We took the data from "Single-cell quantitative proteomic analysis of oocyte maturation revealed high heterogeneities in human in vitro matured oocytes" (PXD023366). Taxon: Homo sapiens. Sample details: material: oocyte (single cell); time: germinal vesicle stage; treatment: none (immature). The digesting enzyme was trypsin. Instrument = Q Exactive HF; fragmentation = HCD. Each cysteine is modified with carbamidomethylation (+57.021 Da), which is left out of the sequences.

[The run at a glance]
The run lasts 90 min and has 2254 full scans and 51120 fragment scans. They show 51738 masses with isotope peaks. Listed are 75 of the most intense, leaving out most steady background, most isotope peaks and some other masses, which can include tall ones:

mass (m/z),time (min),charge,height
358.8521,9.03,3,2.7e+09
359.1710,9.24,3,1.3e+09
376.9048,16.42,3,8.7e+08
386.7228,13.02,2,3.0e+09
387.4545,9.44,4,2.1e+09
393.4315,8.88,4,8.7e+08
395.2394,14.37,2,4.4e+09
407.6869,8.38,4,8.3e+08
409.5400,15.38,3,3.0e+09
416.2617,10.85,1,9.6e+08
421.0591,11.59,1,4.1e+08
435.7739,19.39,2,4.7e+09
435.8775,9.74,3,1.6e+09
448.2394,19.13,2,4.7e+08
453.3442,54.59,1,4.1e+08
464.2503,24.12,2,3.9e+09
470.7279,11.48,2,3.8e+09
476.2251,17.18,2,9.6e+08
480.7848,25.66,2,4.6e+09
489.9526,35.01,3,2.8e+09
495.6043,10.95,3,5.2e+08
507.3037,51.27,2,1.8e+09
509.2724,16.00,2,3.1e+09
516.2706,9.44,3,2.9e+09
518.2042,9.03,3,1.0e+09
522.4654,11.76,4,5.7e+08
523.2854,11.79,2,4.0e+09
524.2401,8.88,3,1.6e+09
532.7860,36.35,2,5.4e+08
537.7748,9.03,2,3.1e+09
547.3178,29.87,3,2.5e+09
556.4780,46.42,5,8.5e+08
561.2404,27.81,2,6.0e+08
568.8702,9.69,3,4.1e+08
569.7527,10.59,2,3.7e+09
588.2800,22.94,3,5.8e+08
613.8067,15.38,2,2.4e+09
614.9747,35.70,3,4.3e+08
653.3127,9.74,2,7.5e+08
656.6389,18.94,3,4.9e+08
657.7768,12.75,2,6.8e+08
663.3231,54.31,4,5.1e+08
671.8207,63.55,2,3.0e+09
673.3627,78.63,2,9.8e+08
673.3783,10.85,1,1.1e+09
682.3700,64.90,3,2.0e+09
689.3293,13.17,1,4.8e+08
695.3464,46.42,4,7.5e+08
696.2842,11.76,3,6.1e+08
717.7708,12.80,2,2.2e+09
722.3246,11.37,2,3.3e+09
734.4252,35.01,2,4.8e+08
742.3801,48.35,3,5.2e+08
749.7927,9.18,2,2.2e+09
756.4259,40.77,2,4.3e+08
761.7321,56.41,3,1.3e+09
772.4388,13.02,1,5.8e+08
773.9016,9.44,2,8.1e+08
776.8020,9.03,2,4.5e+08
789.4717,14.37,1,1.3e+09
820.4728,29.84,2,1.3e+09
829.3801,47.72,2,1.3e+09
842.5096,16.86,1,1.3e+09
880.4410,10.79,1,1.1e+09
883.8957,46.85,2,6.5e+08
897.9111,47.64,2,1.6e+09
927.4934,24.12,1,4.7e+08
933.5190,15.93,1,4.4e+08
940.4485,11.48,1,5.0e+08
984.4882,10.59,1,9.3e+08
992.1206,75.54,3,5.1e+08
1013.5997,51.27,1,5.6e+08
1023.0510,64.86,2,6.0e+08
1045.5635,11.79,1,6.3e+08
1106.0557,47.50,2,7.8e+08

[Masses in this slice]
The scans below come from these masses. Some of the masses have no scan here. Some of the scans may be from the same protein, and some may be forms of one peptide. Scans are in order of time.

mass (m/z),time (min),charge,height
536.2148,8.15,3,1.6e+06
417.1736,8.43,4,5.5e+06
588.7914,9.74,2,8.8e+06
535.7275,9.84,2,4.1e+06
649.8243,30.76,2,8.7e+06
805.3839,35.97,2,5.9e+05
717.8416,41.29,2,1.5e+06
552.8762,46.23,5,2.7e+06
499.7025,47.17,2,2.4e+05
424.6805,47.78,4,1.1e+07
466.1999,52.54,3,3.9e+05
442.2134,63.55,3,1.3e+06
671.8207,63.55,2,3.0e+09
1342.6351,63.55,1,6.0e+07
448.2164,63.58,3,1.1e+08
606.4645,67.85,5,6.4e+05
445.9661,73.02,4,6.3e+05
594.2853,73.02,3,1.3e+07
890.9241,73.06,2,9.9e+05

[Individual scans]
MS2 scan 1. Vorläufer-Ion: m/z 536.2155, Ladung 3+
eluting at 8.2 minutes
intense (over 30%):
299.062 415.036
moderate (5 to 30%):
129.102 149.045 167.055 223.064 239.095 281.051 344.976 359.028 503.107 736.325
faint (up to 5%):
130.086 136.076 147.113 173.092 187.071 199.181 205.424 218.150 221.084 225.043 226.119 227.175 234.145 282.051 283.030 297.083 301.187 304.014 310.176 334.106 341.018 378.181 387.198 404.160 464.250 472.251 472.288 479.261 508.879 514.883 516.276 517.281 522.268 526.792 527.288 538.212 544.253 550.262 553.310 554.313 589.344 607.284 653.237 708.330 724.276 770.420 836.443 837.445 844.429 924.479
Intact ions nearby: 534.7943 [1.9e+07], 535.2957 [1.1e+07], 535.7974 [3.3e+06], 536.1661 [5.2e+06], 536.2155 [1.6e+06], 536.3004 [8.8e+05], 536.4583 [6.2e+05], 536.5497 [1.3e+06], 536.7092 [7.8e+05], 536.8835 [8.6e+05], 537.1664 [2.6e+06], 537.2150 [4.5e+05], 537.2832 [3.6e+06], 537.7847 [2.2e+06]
Candidate: RETYGEM(ox)ADCCAK
Probability correct: 90%
Protein: Albumin (ALB, P02768)
Fragment assignments: y1-H2O (129.102), y1-NH3 (130.086), imm. Y (136.076), y1 (147.113), y2 (218.150), y3 (378.181), b3 (387.198), p-CH4SO³⁺ (514.883), a4 (522.268), y4 (538.212), b4 (550.262), b5 (607.284), y5 (653.237), a6 (708.330), y6 (724.276), b6 (736.325)

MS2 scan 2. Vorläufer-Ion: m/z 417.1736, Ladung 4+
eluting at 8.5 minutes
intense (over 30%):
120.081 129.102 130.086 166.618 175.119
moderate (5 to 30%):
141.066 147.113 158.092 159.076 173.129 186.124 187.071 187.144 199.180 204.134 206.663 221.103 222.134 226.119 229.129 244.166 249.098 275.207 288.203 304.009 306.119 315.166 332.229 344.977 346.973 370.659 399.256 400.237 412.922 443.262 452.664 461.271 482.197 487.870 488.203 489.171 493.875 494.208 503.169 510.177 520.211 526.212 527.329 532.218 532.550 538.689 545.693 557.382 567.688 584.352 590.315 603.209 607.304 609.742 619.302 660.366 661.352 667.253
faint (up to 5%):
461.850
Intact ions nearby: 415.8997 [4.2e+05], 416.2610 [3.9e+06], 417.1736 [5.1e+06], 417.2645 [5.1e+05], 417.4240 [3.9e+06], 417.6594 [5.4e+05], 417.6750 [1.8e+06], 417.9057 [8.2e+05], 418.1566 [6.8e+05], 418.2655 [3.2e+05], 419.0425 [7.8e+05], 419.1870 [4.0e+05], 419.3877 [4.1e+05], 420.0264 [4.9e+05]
Candidate: ADDKETCFAEEGKK plus a calcium ion in place of two protons (+37.947 Da), site not determined
Probability correct: 90%
Protein: Albumin (ALB, P02768)
Fragment assignments: imm. F (120.081), y1-H2O (129.102), y1-NH3 (130.086), y1 (147.113), a2 (159.076), y3²⁺ (166.618), b2 (187.071), y4-H2O²⁺ (222.134), y2 (275.207), int. EGK (315.166), y3 (332.229), y12⁴⁺ (370.659), p-NH3⁴⁺ (412.922), y4-H2O (443.262), y4 (461.271), y12³⁺ (493.875), y12³⁺ isotope (494.208), b8²⁺ (503.169), y13³⁺ (532.218), y13³⁺ isotope (532.550), b9²⁺ (538.689), y5 (590.315), b10²⁺ (603.209), y6 (661.352)

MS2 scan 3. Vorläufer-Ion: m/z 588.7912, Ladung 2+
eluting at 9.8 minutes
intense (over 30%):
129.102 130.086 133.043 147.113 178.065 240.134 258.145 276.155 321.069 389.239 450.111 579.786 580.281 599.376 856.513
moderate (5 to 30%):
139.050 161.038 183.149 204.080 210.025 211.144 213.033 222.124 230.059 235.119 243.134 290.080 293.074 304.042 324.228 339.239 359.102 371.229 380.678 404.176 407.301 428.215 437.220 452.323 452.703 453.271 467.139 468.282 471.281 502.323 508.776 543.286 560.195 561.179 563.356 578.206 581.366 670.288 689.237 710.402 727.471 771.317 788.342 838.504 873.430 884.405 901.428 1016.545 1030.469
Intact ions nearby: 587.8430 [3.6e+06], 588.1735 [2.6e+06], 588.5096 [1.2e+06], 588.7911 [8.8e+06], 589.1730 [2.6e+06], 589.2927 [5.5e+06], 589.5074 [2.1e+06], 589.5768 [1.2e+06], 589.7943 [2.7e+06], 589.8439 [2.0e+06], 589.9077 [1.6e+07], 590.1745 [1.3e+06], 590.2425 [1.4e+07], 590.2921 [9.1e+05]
Candidate: CCEKPLLEK
Probability correct: 99%
Protein: Albumin (ALB, P02768)
Fragment assignments: y1-H2O (129.102), y1-NH3 (130.086), a1 (133.043), y1 (147.113), int. PL-CO (183.149), int. PL (211.144), int. LE (243.134), y2-H2O (258.145), y2 (276.155), int. CE (290.080), a2 (293.074), b2 (321.069), int. PLL (324.228), int. KPL (339.239), y3-H2O (371.229), y3 (389.239), b3 (450.111), int. KPLL (452.323), int. PLLE (453.271), int. EKPL (468.282), y4 (502.323), y8²⁺ (508.776), b4-H2O (560.195), b4-NH3 (561.179), b4 (578.206), p-H2O²⁺ (579.786), p-NH3²⁺ (580.281), y5-H2O (581.366), y5 (599.376), y6 (727.471), b6-NH3 (771.317), b6 (788.342), y7-H2O (838.504), y7 (856.513), a7 (873.430), b7-NH3 (884.405), b7 (901.428), y8 (1016.545), b8 (1030.469)

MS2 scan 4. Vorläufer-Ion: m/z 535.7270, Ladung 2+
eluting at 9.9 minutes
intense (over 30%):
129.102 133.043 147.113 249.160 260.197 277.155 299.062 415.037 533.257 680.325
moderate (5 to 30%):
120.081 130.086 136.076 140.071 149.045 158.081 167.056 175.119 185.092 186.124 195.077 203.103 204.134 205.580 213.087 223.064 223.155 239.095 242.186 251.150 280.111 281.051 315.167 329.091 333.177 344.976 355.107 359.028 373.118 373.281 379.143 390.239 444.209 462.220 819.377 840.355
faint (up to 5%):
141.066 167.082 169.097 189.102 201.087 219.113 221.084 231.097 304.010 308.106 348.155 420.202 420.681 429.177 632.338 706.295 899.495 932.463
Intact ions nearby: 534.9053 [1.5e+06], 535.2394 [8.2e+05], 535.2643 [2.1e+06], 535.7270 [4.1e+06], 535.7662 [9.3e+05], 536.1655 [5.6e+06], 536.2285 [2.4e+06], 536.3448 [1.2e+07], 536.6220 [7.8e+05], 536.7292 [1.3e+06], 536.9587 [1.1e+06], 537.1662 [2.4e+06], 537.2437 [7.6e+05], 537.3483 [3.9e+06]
Candidate: ETCFAEEGK
Probability correct: 99%
Protein: Albumin (ALB, P02768)
Fragment assignments: imm. F (120.081), y1-H2O (129.102), y1-NH3 (130.086), imm. C(cam) (133.043), y1 (147.113), y2-H2O (186.124), a2 (203.103), y2 (204.134), b2-H2O (213.087), b2 (231.097), y3-H2O (315.167), y3 (333.177), int. FAE (348.155), b3-H2O (373.118), int. CFA (379.143), y7²⁺ (420.681), y4-H2O (444.209), y4 (462.220), y5 (533.257), y6 (680.325), y7 (840.355)
Probable second peptide in the scan: HLLNGDNMR, 2+, precursor 535.26. Ions: y1 (175.119), b2 (251.150), y3 (420.202), y6 (706.295), y7 (819.377), y8 (932.463)

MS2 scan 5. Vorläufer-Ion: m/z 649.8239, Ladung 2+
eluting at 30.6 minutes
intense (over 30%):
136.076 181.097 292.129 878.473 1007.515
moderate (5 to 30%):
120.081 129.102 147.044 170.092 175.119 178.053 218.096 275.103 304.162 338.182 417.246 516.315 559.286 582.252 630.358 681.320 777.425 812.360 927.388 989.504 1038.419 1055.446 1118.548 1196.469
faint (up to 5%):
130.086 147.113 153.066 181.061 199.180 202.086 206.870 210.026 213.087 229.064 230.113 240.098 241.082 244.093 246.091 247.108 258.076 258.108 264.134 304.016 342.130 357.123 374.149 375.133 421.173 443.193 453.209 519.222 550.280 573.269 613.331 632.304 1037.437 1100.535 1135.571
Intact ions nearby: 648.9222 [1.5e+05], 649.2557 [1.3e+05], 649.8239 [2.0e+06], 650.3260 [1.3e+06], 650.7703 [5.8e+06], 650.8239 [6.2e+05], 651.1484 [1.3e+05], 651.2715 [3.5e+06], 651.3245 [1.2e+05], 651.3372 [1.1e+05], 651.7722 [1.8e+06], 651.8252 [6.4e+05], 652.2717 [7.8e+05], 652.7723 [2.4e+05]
Candidate: YQETFNVIER
Probability correct: 99%
Protein: Delta(3,5)-Delta(2,4)-dienoyl-CoA isomerase, mitochondrial (ECH1, Q13011)
Fragment assignments: imm. F (120.081), imm. Y (136.076), y1 (175.119), int. QE-CO (230.113), int. QE-H2O (240.098), int. QE (258.108), a2 (264.134), b2-NH3 (275.103), b2 (292.129), y2 (304.162), y3 (417.246), b3 (421.173), y4 (516.315), y9-H2O²⁺ (559.286), y5-NH3 (613.331), y5 (630.358), y6 (777.425), y7 (878.473), y8-H2O (989.504), y8 (1007.515), y9-NH3 (1118.548), y9 (1135.571)
Probable second peptide in the scan: NMQDMVEDYR, 2+, precursor 650.77. Ions: b2 (246.091), y2 (338.182), b3 (374.149), y3 (453.209), y4 (582.252), y5 (681.320), y6 (812.360), y7 (927.388), y8 (1055.446)

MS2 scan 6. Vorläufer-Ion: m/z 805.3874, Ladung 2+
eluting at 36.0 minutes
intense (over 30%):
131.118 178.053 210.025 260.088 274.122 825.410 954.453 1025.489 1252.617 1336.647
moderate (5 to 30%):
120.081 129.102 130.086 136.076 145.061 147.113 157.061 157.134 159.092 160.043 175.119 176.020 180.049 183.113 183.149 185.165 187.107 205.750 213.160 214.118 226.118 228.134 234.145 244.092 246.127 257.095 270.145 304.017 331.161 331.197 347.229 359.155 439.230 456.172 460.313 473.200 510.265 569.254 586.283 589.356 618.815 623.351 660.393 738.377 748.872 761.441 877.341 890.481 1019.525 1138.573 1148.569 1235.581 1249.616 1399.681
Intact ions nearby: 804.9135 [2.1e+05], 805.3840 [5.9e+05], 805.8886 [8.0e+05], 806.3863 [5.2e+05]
Candidate: LCSTEEETAELLSK
Probability correct: 99%
Protein: Inositol polyphosphate 1-phosphatase (INPP1, P49441)
Fragment assignments: y1-H2O (129.102), y1-NH3 (130.086), y1 (147.113), y2 (234.145), a2 (246.127), b2 (274.122), y3 (347.229), y4 (460.313), y9²⁺ (510.265), y5 (589.356), y6 (660.393), y7 (761.441), y8 (890.481), y9 (1019.525), y10 (1148.569), y11 (1249.616), y12 (1336.647)

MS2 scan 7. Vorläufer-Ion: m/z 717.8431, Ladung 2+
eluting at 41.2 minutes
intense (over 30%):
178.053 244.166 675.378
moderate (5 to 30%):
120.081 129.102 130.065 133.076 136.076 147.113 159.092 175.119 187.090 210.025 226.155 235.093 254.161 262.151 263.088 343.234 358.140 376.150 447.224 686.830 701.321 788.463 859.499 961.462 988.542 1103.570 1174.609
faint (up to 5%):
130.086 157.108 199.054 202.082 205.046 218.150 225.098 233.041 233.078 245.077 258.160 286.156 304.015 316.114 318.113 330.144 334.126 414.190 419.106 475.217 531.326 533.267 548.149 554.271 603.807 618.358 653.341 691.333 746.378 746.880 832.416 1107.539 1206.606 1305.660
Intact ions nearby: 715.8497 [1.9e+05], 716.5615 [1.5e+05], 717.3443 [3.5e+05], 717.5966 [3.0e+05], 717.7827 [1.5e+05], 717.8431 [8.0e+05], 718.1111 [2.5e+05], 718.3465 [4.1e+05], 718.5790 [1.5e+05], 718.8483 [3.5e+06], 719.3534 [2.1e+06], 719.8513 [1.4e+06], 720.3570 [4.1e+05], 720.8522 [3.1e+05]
Candidate: no reliable match

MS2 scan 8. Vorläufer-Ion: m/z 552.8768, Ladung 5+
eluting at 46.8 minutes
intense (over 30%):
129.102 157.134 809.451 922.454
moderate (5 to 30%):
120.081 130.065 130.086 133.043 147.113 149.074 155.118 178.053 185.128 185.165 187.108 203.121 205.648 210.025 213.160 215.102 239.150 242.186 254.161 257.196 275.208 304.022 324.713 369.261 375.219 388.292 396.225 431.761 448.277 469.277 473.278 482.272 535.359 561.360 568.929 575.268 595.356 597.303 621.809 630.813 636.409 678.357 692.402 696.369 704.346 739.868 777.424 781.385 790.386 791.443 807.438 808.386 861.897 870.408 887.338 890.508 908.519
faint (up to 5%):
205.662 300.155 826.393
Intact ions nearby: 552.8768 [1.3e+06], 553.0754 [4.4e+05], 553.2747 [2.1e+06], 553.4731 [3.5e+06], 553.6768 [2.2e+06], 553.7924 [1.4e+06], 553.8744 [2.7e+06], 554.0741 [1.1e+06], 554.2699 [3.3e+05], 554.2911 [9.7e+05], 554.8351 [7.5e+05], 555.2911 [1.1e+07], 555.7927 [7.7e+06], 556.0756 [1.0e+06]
Candidate: none found

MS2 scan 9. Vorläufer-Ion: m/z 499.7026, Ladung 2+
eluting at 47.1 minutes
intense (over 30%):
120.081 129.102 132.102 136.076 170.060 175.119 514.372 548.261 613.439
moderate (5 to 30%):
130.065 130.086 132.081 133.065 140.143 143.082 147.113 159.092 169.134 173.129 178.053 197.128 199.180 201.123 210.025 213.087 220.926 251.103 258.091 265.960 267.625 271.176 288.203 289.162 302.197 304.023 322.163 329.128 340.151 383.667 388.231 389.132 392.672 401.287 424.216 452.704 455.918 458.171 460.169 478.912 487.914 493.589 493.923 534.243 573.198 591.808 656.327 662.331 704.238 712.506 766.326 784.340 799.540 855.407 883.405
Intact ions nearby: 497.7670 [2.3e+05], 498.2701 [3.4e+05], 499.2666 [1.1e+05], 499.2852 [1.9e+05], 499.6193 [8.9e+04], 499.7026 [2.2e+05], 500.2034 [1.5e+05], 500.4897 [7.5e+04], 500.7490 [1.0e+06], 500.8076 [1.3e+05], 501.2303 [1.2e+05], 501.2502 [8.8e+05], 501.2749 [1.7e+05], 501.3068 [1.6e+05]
Candidate: MPCAEDYL
Probability correct: 50%
Protein: Albumin (ALB, P02768), if the peptide is right
Fragment assignments: y1 (132.102), imm. Y (136.076), b3 (389.132), b4 (460.169), b6 (704.238)

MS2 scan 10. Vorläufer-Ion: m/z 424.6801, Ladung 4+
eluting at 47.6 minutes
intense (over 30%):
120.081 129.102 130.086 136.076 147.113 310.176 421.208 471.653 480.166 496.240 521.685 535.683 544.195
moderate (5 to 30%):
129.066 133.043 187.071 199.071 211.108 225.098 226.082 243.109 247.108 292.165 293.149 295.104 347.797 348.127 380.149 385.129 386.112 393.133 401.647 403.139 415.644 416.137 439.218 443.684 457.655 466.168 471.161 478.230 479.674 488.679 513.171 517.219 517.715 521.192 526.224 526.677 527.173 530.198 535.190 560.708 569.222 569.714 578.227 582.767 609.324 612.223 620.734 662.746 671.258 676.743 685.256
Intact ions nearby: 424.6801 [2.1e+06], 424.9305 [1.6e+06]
Candidate: not identified

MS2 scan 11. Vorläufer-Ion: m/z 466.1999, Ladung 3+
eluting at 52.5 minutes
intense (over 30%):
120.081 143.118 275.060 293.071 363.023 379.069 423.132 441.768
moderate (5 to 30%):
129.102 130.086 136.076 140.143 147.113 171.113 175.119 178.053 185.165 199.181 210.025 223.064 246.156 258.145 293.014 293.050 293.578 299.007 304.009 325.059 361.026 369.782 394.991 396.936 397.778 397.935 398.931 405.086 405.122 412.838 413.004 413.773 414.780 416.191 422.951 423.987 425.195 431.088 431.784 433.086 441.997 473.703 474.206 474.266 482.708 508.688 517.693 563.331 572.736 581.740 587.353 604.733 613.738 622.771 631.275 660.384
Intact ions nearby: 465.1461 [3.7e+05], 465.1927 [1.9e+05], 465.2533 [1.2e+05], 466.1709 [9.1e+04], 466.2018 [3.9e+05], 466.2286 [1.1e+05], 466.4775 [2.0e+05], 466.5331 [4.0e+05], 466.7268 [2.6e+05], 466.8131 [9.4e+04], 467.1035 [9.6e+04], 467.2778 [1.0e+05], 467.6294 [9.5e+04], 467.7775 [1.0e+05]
Candidate: no reliable match

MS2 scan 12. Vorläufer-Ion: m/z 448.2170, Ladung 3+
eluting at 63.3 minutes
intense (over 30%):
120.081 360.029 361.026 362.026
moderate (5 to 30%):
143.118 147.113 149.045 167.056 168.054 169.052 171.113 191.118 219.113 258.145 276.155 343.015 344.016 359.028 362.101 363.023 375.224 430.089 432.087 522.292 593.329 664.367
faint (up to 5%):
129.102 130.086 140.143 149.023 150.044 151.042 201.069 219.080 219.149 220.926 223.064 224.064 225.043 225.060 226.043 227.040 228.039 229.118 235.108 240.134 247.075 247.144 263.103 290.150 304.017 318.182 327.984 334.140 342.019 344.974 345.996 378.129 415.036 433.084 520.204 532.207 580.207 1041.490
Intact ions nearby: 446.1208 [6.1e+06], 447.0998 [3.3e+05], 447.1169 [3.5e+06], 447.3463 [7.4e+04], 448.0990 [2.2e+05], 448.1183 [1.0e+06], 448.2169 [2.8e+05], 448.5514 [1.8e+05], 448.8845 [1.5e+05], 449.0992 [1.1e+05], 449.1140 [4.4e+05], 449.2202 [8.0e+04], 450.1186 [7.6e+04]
Candidate: AVMDDFAAFVEK
Probability correct: 99%
Protein: Albumin (ALB, P02768)
Fragment assignments: imm. F (120.081), y1-H2O (129.102), y1-NH3 (130.086), a2 (143.118), y1 (147.113), b2 (171.113), y2-H2O (258.145), y2 (276.155), int. FAA (290.150), int. AFV (318.182), int. DFA (334.140), int. MDD (362.101), y3 (375.224), int. DDF (378.129), y4 (522.292), b5 (532.207), y5 (593.329), y6 (664.367), y9 (1041.490)

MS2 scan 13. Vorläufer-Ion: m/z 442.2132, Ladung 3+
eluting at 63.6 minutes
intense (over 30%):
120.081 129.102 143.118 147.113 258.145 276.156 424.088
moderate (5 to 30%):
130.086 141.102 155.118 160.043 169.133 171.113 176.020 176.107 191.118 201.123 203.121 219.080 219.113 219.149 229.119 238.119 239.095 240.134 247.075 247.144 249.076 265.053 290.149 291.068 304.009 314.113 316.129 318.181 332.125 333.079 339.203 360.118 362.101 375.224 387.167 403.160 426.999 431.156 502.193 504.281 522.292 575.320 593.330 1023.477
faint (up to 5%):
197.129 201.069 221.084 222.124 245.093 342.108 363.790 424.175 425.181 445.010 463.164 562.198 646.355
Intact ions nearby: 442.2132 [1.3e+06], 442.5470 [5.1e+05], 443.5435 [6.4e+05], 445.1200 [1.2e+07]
Candidate: AVMD(-h2o)DFAAFVEK
Probability correct: 40%
Also possible: AVMDD(-h2o)FAAFVEK (confidence 40%)
Protein: Albumin (ALB, P02768)
Fragment assignments for the first candidate: imm. F (120.081), y1-H2O (129.102), y1-NH3 (130.086), a2 (143.118), y1 (147.113), b2 (171.113), int. FA-CO (191.118), int. VE-CO (201.123), int. FA (219.113), int. FV-CO (219.149), int. VE (229.119), int. FV (247.144), y2-H2O (258.145), y2 (276.156), int. FAA (290.149), int. AFV (318.181), int. D(-h2o)DF (360.118), y3 (375.224), int. D(-h2o)DFA (431.156), y4-H2O (504.281), y4 (522.292), y5-H2O (575.320), y5 (593.330), y6-H2O (646.355), y9 (1023.477)

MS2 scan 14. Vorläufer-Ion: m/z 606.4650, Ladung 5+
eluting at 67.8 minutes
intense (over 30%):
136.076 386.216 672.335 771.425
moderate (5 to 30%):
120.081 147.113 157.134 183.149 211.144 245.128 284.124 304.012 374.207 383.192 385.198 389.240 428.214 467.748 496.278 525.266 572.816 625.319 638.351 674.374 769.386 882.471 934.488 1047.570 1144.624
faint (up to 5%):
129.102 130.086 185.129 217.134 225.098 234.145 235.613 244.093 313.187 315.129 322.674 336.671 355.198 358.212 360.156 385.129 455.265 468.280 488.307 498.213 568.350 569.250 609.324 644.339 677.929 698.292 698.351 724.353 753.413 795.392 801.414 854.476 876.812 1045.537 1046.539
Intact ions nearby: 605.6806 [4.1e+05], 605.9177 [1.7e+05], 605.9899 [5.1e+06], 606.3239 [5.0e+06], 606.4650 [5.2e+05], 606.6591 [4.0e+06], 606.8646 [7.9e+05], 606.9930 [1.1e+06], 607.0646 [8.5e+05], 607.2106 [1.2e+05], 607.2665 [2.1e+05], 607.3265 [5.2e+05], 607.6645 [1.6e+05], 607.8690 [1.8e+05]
Candidate: SHCIAEVENDEM(ox)PADLPSLAADFVESK with a calcium ion in place of two protons (+37.947 Da) (unlocalised)
Probability correct: 40%
Protein: Albumin (ALB, P02768), if the peptide is right
Fragment assignments: imm. F (120.081), y1-H2O (129.102), y1-NH3 (130.086), y1 (147.113), b2 (225.098), y2 (234.145), b3 (385.129), b4 (498.213), y10-NH3²⁺ (525.266), b5 (569.250), y5 (609.324), b6 (698.292), y6 (724.353), y7 (795.392), b15²⁺ (876.812)

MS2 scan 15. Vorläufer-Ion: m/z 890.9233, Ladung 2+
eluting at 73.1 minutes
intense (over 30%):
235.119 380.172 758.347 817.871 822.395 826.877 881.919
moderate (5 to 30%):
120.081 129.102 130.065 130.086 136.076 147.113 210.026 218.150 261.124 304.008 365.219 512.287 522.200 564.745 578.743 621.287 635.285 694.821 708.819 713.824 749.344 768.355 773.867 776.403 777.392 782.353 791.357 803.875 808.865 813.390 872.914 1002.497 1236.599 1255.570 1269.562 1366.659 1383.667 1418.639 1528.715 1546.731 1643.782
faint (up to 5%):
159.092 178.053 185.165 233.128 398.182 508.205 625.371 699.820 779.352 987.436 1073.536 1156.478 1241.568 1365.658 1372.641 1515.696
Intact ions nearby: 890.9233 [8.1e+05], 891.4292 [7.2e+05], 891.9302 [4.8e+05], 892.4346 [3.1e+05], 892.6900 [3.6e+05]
Candidate: HPYFYAPELLFFAK with a calcium ion in place of two protons (+37.947 Da); the site is not settled
Probability correct: 90%
Protein: Albumin (ALB, P02768)
Fragment assignments: imm. F (120.081), y1-H2O (129.102), y1-NH3 (130.086), imm. Y (136.076), y1 (147.113), y2 (218.150), int. PY-CO (233.128), b2 (235.119), int. PY (261.124), y3 (365.219), b3-H2O (380.172), b3 (398.182), y4 (512.287), b8²⁺ (522.200), b9²⁺ (578.743), y5 (625.371), b10²⁺ (635.285), b11-H2O²⁺ (699.820), b11²⁺ (708.819), y12²⁺ (773.867), b6 (779.352), b12²⁺ (782.353), b13-H2O²⁺ (808.865), y13-H2O²⁺ (813.390), b13²⁺ (817.871), y13²⁺ (822.395), p-H2O²⁺ (881.919), y8 (1002.497), y9 (1073.536), b9 (1156.478), y10 (1236.599), a10 (1241.568), b10 (1269.562), y11-H2O (1365.658), y11-H2O isotope (1366.659), y11 (1383.667), y12-H2O (1528.715), y12 (1546.731), y13 (1643.782)

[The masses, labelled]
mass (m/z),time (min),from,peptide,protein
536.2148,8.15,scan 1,RETYGEM(ox)ADCCAK,ALB
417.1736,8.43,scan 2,"ADDKETCFAEEGKK plus a calcium ion in place of two protons (+37.947 Da), site not determined",ALB
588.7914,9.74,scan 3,CCEKPLLEK,ALB
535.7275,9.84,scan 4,ETCFAEEGK,ALB
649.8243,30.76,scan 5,YQETFNVIER,ECH1
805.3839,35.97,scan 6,LCSTEEETAELLSK,INPP1
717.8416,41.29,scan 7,no label,-
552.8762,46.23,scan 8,no label,-
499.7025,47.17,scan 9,MPCAEDYL (only a guess),"ALB, if the peptide is right"
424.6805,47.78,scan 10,no label,-
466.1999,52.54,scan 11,no label,-
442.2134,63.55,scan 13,AVMD(-h2o)DFAAFVEK (site uncertain),ALB
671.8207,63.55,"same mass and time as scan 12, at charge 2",AVMDDFAAFVEK,ALB
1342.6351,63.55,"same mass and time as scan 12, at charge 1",AVMDDFAAFVEK,ALB
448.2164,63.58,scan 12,AVMDDFAAFVEK,ALB
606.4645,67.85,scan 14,"SHCIAEVENDEM(ox)PADLPSLAADFVESK, carrying a calcium ion in place of two protons (+37.947 Da) at an undetermined site (only a guess)","ALB, if the peptide is right"
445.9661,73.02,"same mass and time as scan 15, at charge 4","HPYFYAPELLFFAK plus a calcium ion in place of two protons (+37.947 Da), site not determined",ALB
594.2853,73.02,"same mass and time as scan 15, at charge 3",HPYFYAPELLFFAK + a calcium ion in place of two protons (+37.947 Da) (site open),ALB
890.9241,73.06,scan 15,"HPYFYAPELLFFAK, carrying a calcium ion in place of two protons (+37.947 Da) at an undetermined site",ALB

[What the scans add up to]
- Scans 1, 2, 3, 4, 12, 13 and 15: 6 peptides of Albumin (ALB, P02768). These scans cover residues 105-117, 170-183, 302-310, 570-581 and 585-598 of its 609 residues. Scans 9 and 14 may belong here too.